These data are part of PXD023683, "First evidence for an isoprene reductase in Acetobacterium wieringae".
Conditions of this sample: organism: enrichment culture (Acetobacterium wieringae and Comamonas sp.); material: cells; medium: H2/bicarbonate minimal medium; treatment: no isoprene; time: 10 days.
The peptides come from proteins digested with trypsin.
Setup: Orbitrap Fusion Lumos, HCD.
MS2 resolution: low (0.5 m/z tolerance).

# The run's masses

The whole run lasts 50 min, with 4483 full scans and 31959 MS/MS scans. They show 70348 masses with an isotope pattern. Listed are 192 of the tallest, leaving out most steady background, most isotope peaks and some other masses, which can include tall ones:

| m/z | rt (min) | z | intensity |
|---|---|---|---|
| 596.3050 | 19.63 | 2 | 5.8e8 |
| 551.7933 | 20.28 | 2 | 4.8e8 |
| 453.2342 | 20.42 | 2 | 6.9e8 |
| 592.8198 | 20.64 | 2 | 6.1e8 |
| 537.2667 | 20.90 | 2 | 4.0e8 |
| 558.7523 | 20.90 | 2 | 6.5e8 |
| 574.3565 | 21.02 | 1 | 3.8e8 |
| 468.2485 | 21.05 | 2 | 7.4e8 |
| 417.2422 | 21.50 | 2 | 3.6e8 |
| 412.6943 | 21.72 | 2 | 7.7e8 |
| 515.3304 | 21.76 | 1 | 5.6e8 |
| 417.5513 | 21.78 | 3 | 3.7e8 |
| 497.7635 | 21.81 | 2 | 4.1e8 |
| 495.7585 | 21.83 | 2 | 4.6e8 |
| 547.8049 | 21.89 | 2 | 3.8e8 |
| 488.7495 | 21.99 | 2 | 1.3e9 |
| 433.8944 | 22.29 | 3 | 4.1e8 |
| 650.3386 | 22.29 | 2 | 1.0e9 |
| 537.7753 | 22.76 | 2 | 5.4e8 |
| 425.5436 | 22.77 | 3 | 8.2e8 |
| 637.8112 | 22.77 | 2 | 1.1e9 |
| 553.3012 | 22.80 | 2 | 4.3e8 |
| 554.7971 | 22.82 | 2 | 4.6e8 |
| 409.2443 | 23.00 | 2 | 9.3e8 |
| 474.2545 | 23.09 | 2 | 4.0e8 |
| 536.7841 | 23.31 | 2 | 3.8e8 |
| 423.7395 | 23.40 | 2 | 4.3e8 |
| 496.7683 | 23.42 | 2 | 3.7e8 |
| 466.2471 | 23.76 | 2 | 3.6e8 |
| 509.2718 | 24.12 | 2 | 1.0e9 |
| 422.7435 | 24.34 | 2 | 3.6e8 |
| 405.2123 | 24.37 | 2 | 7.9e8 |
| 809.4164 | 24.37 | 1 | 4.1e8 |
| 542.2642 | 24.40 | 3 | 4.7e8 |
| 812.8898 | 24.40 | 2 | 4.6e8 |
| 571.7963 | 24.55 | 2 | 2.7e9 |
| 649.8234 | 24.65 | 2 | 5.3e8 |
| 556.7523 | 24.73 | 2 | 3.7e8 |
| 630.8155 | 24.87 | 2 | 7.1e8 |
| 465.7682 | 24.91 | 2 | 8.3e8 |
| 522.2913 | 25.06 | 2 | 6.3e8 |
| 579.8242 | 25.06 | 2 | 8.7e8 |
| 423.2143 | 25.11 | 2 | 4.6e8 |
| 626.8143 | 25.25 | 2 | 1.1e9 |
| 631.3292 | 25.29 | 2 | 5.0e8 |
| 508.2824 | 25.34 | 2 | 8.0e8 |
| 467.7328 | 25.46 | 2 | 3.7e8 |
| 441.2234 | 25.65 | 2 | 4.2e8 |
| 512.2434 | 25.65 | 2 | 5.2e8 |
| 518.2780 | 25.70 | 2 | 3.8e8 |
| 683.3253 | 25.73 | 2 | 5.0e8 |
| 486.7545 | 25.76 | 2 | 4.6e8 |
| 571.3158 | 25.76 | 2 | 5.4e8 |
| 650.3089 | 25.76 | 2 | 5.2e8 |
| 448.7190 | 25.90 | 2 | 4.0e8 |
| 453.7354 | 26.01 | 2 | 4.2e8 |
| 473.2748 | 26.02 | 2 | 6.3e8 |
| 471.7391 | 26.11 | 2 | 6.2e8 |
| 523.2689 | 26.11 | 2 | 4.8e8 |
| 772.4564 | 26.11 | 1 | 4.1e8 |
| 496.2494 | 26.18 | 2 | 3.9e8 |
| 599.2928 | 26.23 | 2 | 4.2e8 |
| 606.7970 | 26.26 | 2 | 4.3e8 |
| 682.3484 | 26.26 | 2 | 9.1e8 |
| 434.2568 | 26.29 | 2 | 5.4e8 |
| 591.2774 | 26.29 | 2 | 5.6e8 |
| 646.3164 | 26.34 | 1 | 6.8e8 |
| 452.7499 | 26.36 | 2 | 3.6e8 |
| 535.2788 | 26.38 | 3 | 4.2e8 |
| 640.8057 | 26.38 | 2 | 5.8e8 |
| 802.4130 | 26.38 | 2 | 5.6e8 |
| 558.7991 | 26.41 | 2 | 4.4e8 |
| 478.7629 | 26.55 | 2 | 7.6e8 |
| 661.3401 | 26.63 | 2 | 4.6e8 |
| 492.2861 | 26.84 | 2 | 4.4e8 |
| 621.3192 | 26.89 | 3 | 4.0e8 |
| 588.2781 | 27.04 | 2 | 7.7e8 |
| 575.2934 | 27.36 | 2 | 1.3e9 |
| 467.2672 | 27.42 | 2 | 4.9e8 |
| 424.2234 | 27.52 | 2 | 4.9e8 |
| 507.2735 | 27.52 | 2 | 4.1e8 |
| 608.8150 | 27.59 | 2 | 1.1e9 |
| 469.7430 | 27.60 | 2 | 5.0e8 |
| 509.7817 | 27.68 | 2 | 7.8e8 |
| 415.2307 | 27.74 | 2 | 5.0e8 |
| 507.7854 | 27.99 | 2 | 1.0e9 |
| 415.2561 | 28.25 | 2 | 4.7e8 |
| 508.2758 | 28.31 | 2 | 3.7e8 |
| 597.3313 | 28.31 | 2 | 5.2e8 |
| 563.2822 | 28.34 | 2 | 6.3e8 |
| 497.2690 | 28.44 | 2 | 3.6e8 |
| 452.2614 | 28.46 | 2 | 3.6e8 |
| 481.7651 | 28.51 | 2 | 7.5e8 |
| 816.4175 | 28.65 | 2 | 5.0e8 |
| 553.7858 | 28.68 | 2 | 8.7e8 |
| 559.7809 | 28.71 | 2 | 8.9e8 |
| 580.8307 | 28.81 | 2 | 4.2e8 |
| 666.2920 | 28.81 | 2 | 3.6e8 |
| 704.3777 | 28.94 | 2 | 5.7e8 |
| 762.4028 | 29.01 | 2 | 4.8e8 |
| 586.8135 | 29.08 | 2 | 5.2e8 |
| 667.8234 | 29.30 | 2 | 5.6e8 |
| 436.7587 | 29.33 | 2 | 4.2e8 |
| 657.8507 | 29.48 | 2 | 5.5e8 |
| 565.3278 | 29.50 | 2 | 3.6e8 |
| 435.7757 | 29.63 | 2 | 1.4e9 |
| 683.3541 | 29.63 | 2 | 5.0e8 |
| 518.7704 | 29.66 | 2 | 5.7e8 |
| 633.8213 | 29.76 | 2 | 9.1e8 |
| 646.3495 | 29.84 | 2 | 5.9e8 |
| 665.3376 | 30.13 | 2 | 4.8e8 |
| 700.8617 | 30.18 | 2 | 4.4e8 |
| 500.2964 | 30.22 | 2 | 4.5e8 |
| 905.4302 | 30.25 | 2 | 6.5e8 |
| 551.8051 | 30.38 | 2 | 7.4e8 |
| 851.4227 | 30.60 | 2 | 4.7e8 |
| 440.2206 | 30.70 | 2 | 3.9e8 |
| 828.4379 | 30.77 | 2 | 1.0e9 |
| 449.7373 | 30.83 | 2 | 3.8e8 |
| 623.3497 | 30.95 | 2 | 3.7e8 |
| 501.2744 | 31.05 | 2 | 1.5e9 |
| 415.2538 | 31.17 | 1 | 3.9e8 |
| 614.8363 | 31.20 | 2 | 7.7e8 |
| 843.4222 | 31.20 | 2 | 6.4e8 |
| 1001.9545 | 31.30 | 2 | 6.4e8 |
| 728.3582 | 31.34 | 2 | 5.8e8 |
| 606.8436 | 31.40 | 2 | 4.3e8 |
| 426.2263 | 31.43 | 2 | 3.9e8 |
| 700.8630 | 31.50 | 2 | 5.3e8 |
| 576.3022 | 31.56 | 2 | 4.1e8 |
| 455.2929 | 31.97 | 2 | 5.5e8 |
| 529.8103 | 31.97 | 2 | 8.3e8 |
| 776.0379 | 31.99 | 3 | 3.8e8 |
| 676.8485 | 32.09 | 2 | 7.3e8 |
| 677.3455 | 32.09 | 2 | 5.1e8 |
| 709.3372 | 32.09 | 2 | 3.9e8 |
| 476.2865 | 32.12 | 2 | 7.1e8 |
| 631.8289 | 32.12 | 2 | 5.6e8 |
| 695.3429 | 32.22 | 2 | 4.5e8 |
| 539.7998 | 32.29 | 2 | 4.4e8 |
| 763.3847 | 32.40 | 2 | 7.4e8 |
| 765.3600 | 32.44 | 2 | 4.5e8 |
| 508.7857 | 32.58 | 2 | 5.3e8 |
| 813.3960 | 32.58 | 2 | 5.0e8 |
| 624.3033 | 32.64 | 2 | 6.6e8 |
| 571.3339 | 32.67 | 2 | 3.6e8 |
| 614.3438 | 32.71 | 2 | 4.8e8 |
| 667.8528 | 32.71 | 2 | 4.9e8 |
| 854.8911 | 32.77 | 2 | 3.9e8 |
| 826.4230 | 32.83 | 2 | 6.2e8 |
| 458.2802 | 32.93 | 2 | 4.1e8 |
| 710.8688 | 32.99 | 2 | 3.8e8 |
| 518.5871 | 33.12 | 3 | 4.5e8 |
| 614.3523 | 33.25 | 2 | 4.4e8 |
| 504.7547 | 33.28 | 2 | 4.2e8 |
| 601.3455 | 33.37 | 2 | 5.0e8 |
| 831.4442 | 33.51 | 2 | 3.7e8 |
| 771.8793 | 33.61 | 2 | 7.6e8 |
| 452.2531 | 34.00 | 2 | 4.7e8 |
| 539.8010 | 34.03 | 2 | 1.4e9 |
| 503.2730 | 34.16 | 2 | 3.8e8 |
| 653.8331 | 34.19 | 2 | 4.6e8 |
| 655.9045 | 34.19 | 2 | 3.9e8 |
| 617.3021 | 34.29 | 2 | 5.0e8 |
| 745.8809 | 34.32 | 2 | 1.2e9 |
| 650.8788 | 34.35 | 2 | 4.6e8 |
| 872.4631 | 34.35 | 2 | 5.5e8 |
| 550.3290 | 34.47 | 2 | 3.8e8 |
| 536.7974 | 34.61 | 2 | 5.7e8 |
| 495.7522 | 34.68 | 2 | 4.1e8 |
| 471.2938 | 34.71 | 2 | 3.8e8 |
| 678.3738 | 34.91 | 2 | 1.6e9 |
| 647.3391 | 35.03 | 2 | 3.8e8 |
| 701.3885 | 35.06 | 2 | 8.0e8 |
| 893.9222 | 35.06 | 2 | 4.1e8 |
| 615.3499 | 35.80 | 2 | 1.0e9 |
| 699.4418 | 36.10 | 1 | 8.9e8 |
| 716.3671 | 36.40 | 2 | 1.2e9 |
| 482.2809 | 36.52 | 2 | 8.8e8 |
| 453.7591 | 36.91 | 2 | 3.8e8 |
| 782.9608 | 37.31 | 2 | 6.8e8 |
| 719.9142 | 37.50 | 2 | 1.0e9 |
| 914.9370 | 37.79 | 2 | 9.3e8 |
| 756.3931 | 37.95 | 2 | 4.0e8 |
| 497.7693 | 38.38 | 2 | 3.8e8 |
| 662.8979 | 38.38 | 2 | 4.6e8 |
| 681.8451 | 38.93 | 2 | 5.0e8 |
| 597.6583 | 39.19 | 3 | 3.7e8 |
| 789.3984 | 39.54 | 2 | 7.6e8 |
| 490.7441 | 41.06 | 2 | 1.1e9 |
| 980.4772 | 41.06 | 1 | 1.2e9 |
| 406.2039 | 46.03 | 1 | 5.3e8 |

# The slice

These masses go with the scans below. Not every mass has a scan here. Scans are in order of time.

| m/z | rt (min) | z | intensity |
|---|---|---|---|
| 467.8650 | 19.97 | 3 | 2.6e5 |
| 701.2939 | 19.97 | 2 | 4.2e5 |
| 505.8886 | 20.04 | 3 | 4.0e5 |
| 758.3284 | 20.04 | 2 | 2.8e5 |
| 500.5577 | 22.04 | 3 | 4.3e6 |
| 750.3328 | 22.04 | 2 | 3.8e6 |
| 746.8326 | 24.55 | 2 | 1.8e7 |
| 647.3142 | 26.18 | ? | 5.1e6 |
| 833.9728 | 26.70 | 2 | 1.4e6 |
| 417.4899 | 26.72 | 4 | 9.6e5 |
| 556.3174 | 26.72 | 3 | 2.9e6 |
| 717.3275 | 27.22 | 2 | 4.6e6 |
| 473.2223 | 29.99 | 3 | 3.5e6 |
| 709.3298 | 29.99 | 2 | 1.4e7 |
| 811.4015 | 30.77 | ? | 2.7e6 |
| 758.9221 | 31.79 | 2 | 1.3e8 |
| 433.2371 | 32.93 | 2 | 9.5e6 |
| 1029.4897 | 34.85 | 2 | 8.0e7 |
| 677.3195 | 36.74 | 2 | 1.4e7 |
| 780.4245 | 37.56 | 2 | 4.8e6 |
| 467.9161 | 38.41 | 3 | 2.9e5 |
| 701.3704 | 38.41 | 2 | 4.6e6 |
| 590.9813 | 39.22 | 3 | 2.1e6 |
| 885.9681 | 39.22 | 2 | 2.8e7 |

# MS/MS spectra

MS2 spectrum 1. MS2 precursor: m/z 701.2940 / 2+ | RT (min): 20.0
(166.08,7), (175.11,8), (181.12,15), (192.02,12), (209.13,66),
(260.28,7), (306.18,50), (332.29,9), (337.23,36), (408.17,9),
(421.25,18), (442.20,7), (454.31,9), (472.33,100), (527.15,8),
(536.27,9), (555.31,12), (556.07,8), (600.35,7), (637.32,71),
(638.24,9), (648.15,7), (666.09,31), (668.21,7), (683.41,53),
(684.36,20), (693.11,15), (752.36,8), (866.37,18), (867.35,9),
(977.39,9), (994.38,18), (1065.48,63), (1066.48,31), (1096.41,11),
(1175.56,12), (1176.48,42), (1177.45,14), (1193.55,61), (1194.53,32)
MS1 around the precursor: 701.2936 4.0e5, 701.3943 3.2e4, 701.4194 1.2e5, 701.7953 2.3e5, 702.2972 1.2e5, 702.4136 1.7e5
Interpreted peaks:
y1: 175.11
y2: 306.18
y3: 421.25
y5: 637.32
y6: 752.36
y8: 994.38
y9: 1065.48
y10: 1193.55
y11++: 666.09
b2: 209.13
b3: 337.23
b4: 408.17
b10: 1096.41
y8-NH3: 977.39
y10-H2O: 1175.56
y10-NH3: 1176.48
a2: 181.12
y4 or b5: 536.27
y7 or b8: 866.37
precursor-NH3++: 693.11
y5 M+1: 638.24
y9 M+1: 1066.48
y10-NH3 M+1: 1177.45
y10 M+1: 1194.53
Possible identities:
  AHQAQNDTDDMR, probability 99%

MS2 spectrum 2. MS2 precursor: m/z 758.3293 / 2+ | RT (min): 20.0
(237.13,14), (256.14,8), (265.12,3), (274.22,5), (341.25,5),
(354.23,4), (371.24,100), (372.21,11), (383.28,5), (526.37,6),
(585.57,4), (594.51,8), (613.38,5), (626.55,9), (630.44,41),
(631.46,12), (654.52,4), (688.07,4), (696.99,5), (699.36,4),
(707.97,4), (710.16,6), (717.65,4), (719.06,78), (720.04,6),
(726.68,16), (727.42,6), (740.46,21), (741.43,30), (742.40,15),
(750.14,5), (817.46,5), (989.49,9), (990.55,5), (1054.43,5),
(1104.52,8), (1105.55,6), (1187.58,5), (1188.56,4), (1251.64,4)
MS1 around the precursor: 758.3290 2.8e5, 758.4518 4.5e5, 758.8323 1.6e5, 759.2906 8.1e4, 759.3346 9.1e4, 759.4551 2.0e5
Interpreted peaks:
y3: 341.25
y5: 526.37
y6: 654.52
y7: 817.46
y9: 989.49
y10: 1104.52
y11: 1251.64
y11++: 626.55
y12++: 707.97
b2: 265.12
b6: 699.36
a2: 237.13
y10 M+1: 1105.55
Possible identities:
  TYM(ox)DGDYKGQHGK, probability 90%

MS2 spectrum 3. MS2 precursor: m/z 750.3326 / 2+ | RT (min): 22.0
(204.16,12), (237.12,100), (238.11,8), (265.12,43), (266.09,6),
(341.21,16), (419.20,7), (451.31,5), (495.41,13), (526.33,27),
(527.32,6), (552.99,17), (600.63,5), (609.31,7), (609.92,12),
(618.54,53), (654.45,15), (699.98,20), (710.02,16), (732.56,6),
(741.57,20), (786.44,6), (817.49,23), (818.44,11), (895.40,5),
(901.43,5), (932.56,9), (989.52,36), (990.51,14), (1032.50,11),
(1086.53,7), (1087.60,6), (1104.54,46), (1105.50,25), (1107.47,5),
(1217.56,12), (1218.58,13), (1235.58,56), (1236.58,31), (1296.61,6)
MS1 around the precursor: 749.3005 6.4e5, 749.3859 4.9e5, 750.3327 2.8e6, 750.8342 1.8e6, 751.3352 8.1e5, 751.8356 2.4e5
Compared with scan 2, this peptide measures about 15.99 Da lighter. The peaks in common include scan 2's b2, y3, y5, y6, y7, y9 and y10. Shifted by that mass, divided by the ion's charge: scan 2's y11 to 1235.58, y11++ to 618.54, y12++ to 699.98.
Interpreted peaks:
y2: 204.16
y3: 341.21
y5: 526.33
y6: 654.45
y7: 817.49
y8: 932.56
y9: 989.52
y9++: 495.41
y10: 1104.54
y10++: 552.99
y11: 1235.58
y11++: 618.54
y12++: 699.98
b2: 265.12
b11: 1296.61
y4-H2O: 451.31
y10-H2O: 1086.53
y11-H2O: 1217.56
y11-NH3: 1218.58
y11-H2O++: 609.31
a2: 237.12
precursor-H2O++: 741.57
y5 M+1: 527.32
y7 M+1: 818.44
y9 M+1: 990.51
y10 M+1: 1105.50
y11 M+1: 1236.58
Possible identities:
  TYMDGDYKGQHGK, probability 99%

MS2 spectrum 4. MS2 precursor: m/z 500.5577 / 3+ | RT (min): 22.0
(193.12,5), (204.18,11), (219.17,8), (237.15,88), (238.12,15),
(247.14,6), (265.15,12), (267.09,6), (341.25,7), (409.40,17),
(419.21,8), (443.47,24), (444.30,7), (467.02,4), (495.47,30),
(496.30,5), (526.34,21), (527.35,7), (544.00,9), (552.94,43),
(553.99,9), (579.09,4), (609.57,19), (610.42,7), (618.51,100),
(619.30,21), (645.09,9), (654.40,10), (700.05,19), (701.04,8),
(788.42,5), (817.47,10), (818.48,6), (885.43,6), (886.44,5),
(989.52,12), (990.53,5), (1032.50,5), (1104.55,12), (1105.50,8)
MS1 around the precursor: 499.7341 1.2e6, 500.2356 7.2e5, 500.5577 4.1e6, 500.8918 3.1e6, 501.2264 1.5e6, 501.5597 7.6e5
The same neutral mass as scan 3, in a different charge state and at about the same time. The peaks in common include scan 3's y6, y7, y9, y9++, y10, y10++, y11++ and y12++.
Interpreted peaks:
y2: 204.18
y3: 341.25
y5: 526.34
y6: 654.40
y6+++: 219.17
y7: 817.47
y7++: 409.40
y9: 989.52
y9++: 495.47
y10: 1104.55
y10++: 552.94
y11++: 618.51
y12++: 700.05
b2: 265.15
y10-H2O++: 544.00
b2-H2O: 247.14
a2: 237.15
y5 M+1: 527.35
y7 M+1: 818.48
y9 M+1: 990.53
y10 M+1: 1105.50
Possible identities:
  TYMDGDYKGQHGK, probability 99%

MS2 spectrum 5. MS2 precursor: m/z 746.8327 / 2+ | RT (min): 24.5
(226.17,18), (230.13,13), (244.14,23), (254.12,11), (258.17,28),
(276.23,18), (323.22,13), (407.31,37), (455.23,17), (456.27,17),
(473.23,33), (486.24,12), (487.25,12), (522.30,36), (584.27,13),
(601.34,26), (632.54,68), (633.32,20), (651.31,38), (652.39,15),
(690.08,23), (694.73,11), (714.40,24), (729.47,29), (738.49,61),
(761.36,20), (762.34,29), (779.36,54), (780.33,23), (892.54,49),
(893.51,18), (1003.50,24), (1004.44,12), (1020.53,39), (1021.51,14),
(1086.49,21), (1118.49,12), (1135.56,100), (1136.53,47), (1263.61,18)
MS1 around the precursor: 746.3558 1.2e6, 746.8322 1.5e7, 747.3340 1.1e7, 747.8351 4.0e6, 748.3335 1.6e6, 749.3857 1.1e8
Interpreted peaks:
y2: 276.23
y3: 407.31
y4: 522.30
y5: 651.31
y6: 779.36
y7: 892.54
y8: 1020.53
y9: 1135.56
y10: 1263.61
y10++: 632.54
y11++: 690.08
b2: 230.13
b4: 473.23
b5: 601.34
b6: 714.40
b8++: 486.24
b9: 1086.49
y2-H2O: 258.17
y6-H2O: 761.36
y6-NH3: 762.34
y8-NH3: 1003.50
y9-NH3: 1118.49
b4-H2O: 455.23
b4-NH3: 456.27
b5-NH3: 584.27
y5 M+1: 652.39
y6 M+1: 780.33
y7 M+1: 893.51
y8-NH3 M+1: 1004.44
y8 M+1: 1021.51
y9 M+1: 1136.53
Possible identities:
  NDKDQIQEDMEK, probability 99%

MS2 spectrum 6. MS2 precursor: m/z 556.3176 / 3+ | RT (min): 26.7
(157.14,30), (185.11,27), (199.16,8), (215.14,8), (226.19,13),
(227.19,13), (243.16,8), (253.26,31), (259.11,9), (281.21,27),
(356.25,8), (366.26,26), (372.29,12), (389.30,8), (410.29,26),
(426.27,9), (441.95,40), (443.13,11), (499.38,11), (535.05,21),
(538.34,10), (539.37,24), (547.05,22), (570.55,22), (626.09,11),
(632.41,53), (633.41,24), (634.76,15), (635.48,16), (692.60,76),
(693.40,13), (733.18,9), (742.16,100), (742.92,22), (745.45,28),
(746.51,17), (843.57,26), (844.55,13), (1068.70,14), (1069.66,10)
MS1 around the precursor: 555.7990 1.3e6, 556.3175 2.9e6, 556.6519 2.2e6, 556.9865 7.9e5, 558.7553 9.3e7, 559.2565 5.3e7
Interpreted peaks:
y5++: 253.26
y6: 633.41
y7: 746.51
y8: 843.57
y10: 1068.70
y10++: 535.05
y11++: 570.55
y12++: 634.76
y13++: 692.60
y14++: 742.16
b2: 185.11
y12-H2O++: 626.09
y14-H2O++: 733.18
a2: 157.14
y8 M+1: 844.55
y10 M+1: 1069.66
Possible identities:
  ALVDEAPKPLKEGATK, probability 99%

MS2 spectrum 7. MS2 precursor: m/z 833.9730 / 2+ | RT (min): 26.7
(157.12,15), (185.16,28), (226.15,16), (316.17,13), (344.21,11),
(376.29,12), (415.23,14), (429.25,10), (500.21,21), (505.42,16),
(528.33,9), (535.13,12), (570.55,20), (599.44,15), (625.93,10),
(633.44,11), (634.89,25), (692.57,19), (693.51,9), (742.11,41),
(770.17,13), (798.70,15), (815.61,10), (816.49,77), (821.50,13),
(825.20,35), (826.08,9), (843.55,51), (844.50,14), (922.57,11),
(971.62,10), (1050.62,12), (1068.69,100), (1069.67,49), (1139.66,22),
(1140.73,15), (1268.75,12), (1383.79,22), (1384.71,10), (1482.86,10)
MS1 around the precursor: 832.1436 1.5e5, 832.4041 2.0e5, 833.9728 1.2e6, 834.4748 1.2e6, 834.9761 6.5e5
The same neutral mass as scan 6, in a different charge state and at about the same time. The peaks in common include scan 6's y6, y8, y10, y10++, y11++, y12++, y13++ and y14++.
Interpreted peaks:
y4: 376.29
y5: 505.42
y6: 633.44
y8: 843.55
y9: 971.62
y10: 1068.69
y10++: 535.13
y11: 1139.66
y11++: 570.55
y12: 1268.75
y12++: 634.89
y13: 1383.79
y13++: 692.57
y14: 1482.86
y14++: 742.11
y15++: 798.70
b2: 185.16
b5: 528.33
b6: 599.44
y10-H2O: 1050.62
y12-H2O++: 625.93
a2: 157.12
precursor-H2O++: 825.20
y8 M+1: 844.50
y10 M+1: 1069.67
y11 M+1: 1140.73
y13 M+1: 1384.71
Possible identities:
  ALVDEAPKPLKEGATK, probability 99%

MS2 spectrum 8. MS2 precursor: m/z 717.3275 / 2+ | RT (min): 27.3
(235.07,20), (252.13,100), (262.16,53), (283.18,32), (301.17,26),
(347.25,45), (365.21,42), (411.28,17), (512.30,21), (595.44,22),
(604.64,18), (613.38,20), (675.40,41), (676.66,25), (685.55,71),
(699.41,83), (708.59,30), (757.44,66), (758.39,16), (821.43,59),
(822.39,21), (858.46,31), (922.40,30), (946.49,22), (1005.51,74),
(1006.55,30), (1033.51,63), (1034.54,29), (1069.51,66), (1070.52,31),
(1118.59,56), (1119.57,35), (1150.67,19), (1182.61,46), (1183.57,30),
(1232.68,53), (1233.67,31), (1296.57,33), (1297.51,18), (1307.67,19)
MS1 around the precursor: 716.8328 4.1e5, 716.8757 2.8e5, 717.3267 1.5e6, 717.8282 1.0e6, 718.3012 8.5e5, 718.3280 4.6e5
Interpreted peaks:
y2: 262.16
y7: 821.43
y7++: 411.28
y8: 922.40
y9: 1069.51
y10: 1182.61
y11: 1296.57
b2: 252.13
b3: 365.21
b4: 512.30
b5: 613.38
b2-NH3: 235.07
b3-H2O: 347.25
b5-H2O: 595.44
precursor-H2O++: 708.59
y7 M+1: 822.39
y9 M+1: 1070.52
y10 M+1: 1183.57
y11 M+1: 1297.51
Possible identities:
  HNIFTPAEM(ox)DSR, probability 99%

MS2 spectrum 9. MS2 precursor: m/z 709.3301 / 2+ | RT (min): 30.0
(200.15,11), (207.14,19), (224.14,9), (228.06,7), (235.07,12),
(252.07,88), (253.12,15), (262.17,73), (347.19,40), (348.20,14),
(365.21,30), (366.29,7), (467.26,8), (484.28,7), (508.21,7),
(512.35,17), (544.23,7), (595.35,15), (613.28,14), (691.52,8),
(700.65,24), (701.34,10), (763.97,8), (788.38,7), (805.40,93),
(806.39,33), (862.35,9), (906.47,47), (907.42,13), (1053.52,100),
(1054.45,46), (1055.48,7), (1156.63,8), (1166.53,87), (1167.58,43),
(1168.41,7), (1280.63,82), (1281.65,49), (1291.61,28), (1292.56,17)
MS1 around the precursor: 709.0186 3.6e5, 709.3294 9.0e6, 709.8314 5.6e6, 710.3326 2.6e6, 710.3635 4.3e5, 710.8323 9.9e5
Against scan 8, the neutral mass is about 15.99 Da lighter. Shared peaks include scan 8's b2, b3, b4, b5 and y2. Moved by the same mass: that scan's y7 to 805.40, y8 to 906.47, y9 to 1053.52, y10 to 1166.53, y11 to 1280.63.
Interpreted peaks:
y2: 262.17
y4: 508.21
y7: 805.40
y8: 906.47
y9: 1053.52
y10: 1166.53
y11: 1280.63
b2: 252.07
b3: 365.21
b4: 512.35
b5: 613.28
b10: 1156.63
y7-NH3: 788.38
b2-NH3: 235.07
b3-H2O: 347.19
b5-H2O: 595.35
a2: 224.14
a4: 484.28
precursor-H2O++: 700.65
b3 M+1: 366.29
y7 M+1: 806.39
y8 M+1: 907.42
y9 M+1: 1054.45
y10 M+1: 1167.58
y11 M+1: 1281.65
Possible identities:
  HNIFTPAEMDSR, probability 99%

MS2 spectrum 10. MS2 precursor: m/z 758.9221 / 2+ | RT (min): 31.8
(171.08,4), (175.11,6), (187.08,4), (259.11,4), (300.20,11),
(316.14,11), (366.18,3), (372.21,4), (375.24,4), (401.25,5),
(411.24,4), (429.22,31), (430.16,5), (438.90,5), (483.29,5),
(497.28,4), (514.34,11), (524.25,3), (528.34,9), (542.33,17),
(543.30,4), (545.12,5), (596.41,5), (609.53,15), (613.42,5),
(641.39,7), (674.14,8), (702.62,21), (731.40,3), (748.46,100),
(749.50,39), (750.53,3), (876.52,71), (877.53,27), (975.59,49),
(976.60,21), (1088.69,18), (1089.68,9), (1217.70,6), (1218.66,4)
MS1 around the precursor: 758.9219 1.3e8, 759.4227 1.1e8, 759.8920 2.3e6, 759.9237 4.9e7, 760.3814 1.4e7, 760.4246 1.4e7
Interpreted peaks:
y1: 175.11
y3: 375.24
y6: 748.46
y7: 876.52
y7++: 438.90
y8: 975.59
y9: 1088.69
y9++: 545.12
y10: 1217.70
y10++: 609.53
y11++: 674.14
y12++: 702.62
b2: 171.08
b3: 300.20
b4: 429.22
b5: 542.33
b6: 641.39
y6-NH3: 731.40
b4-H2O: 411.24
b5-H2O: 524.25
a4: 401.25
a5: 514.34
a6: 613.42
b4 M+1: 430.16
b5 M+1: 543.30
y6 M+1: 749.50
y7 M+1: 877.53
y8 M+1: 976.60
y9 M+1: 1089.68
y10 M+1: 1218.66
Possible identities:
  LGEELVKPIYAER, probability 99%

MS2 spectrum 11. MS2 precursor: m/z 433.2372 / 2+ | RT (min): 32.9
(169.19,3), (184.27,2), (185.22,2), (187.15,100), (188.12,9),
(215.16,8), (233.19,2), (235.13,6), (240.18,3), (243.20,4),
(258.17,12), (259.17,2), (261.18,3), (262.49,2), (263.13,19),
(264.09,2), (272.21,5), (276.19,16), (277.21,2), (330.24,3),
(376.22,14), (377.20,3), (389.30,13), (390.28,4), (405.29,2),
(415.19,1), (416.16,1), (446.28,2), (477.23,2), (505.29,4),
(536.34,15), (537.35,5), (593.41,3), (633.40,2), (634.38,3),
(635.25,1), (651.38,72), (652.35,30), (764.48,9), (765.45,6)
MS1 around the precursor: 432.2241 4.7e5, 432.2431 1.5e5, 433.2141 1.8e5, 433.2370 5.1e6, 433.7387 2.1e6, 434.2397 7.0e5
Interpreted peaks:
y2: 276.19
y3: 389.30
y4: 536.34
y5: 651.38
y6: 764.48
b2: 215.16
b3: 330.24
b4: 477.23
y2-H2O: 258.17
y5-H2O: 633.40
y5-NH3: 634.38
a2: 187.15
y3 M+1: 390.28
y4 M+1: 537.35
y5-NH3 M+1: 635.25
y5 M+1: 652.35
y6 M+1: 765.45
Possible identities:
  TIDFLEK, probability 99%

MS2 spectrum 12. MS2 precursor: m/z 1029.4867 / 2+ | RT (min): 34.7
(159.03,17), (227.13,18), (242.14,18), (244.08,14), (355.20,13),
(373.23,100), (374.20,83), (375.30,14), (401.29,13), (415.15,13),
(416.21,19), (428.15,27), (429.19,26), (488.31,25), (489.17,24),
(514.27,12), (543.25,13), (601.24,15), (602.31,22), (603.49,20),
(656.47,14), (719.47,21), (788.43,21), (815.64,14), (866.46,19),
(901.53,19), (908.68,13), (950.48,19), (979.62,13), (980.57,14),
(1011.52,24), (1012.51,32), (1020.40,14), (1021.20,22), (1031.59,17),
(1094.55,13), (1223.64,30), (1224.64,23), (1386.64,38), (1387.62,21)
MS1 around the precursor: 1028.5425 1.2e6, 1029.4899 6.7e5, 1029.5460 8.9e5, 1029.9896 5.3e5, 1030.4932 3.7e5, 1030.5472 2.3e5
Interpreted peaks:
y3: 375.30
y6: 719.47
y7: 866.46
y8: 979.62
y9: 1094.55
y10: 1223.64
y11: 1386.64
y13++: 815.64
y15++: 908.68
b4: 429.19
a4: 401.29
precursor-H2O++: 1020.40
y10 M+1: 1224.64
y11 M+1: 1387.62
Possible identities:
  ELADDKYEDLFSQESIR, probability 99%

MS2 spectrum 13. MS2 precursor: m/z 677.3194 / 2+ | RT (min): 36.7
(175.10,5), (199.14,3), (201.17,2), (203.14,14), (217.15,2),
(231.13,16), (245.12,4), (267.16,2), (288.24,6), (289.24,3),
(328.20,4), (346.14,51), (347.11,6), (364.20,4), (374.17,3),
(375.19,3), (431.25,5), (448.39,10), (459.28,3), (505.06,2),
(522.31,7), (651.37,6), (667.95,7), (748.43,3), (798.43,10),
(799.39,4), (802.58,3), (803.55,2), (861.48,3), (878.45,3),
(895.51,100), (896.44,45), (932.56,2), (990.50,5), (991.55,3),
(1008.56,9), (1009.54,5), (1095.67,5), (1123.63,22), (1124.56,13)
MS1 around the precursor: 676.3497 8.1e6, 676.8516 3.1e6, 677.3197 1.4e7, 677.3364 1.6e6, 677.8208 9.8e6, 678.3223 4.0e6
Interpreted peaks:
y1: 175.10
y3: 375.19
y4: 522.31
y5: 651.37
y6: 798.43
y7: 895.51
y7++: 448.39
y8: 1008.56
y9: 1123.63
b2: 231.13
b3: 346.14
b4: 459.28
y7-NH3: 878.45
y8-H2O: 990.50
b3-H2O: 328.20
a2: 203.14
a4: 431.25
y6 M+1: 799.39
y7 M+1: 896.44
y8 M+1: 1009.54
y9 M+1: 1124.56
Possible identities:
  TEDLPFEFAER, probability 99%

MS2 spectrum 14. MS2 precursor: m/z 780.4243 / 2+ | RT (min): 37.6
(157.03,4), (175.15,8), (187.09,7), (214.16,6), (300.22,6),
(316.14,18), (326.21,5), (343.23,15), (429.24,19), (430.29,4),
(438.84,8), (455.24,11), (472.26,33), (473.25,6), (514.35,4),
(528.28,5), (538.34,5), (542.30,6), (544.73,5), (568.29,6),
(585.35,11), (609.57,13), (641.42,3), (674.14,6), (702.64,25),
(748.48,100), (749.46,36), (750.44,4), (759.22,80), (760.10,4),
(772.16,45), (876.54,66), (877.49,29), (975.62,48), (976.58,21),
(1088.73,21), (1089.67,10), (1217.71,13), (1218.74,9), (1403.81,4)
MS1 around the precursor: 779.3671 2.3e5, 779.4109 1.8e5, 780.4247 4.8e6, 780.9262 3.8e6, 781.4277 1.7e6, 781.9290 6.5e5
Relative to scan 10, the neutral mass is about 43.00 Da heavier. The peaks in common include scan 10's y7++, y8, y9, y9++, y10, y10++, y11++ and y12++. Moved by the same mass: scan 10's b2 to 214.16, b3 to 343.23, b4 to 472.26, b5 to 585.35.
Interpreted peaks:
y1: 175.15
y4: 538.34
y6: 748.48
y7: 876.54
y7++: 438.84
y8: 975.62
y9: 1088.73
y9++: 544.73
y10: 1217.71
y10++: 609.57
y11++: 674.14
y12: 1403.81
y12++: 702.64
b2: 214.16
b3: 343.23
b4: 472.26
b5: 585.35
b3-NH3: 326.21
b5-NH3: 568.29
b4-NH3 or b8++: 455.24
b4 M+1: 473.25
y6 M+1: 749.46
y7 M+1: 877.49
y8 M+1: 976.58
y9 M+1: 1089.67
y10 M+1: 1218.74
Possible identities:
  (carb)-LGEELVKPIYAER, probability 80%

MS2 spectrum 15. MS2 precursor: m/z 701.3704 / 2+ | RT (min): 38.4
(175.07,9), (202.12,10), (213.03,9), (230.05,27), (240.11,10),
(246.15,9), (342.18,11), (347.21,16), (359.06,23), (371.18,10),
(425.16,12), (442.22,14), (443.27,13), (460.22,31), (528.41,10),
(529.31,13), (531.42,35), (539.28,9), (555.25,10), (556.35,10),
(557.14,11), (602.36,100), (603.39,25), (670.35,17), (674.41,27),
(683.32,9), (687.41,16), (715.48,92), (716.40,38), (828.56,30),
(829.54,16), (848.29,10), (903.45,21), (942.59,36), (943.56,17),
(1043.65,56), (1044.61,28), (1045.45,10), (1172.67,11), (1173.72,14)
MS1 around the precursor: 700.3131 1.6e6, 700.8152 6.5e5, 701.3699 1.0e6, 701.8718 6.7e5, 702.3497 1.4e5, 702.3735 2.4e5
Interpreted peaks:
y1: 175.07
y2: 246.15
y3: 347.21
y5: 531.42
y6: 602.36
y7: 715.48
y8: 828.56
y9: 942.59
y10: 1043.65
y11: 1172.67
b2: 230.05
b3: 359.06
b6: 687.41
b2-NH3: 213.03
b3-NH3: 342.18
b4-H2O: 442.22
b5-NH3: 557.14
b6-NH3: 670.35
a2: 202.12
b4 or y4: 460.22
y6 M+1: 603.39
y7 M+1: 716.40
y8 M+1: 829.54
y9 M+1: 943.56
y10 M+1: 1044.61
Possible identities:
  NDETNLIAAITAR, probability 99%

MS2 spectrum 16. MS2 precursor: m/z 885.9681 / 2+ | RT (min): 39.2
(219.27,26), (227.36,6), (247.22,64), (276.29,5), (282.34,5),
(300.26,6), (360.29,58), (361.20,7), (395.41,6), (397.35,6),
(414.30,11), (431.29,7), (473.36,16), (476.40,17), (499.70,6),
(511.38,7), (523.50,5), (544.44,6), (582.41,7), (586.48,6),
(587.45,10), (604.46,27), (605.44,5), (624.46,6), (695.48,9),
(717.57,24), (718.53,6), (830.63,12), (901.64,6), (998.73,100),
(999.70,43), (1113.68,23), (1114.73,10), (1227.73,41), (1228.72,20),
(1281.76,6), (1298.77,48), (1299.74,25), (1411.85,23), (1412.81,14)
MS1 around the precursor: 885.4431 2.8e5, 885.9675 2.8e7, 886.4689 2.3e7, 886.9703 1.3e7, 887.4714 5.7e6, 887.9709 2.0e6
Interpreted peaks:
y2: 276.29
y4: 476.40
y5: 604.46
y6: 717.57
y7: 830.63
y8: 901.64
y9: 998.73
y10: 1113.68
y11: 1227.73
y12: 1298.77
y13: 1411.85
b2: 247.22
b3: 360.29
b4: 473.36
b5: 544.44
y5-H2O: 586.48
y5-NH3: 587.45
y12-NH3: 1281.76
a2: 219.27
b3 M+1: 361.20
y5 M+1: 605.44
y6 M+1: 718.53
y9 M+1: 999.70
y10 M+1: 1114.73
y11 M+1: 1228.72
y12 M+1: 1299.74
y13 M+1: 1412.81
Possible identities:
  DMILANDPALIQSIEK, probability 99%

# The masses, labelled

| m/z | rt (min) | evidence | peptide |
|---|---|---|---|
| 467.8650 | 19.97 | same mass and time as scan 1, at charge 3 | AHQAQNDTDDMR |
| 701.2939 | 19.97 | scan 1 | AHQAQNDTDDMR |
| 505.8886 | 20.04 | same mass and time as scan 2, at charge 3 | TYM(ox)DGDYKGQHGK |
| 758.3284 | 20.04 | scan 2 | TYM(ox)DGDYKGQHGK |
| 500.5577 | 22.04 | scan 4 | TYMDGDYKGQHGK |
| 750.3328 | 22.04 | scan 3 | TYMDGDYKGQHGK |
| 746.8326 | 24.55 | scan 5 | NDKDQIQEDMEK |
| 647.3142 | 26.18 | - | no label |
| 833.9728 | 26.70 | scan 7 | ALVDEAPKPLKEGATK |
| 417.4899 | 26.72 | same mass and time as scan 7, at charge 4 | ALVDEAPKPLKEGATK |
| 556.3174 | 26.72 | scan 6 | ALVDEAPKPLKEGATK |
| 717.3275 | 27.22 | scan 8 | HNIFTPAEM(ox)DSR |
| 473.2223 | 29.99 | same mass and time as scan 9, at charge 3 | HNIFTPAEMDSR |
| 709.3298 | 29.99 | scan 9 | HNIFTPAEMDSR |
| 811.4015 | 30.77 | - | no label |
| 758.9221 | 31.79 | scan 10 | LGEELVKPIYAER |
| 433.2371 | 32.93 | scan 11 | TIDFLEK |
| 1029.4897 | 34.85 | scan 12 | ELADDKYEDLFSQESIR |
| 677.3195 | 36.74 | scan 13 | TEDLPFEFAER |
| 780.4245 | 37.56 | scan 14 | (carb)-LGEELVKPIYAER (uncertain) |
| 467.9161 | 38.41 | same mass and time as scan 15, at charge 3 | NDETNLIAAITAR |
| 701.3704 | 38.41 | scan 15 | NDETNLIAAITAR |
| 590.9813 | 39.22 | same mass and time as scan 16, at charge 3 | DMILANDPALIQSIEK |
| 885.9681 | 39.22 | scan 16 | DMILANDPALIQSIEK |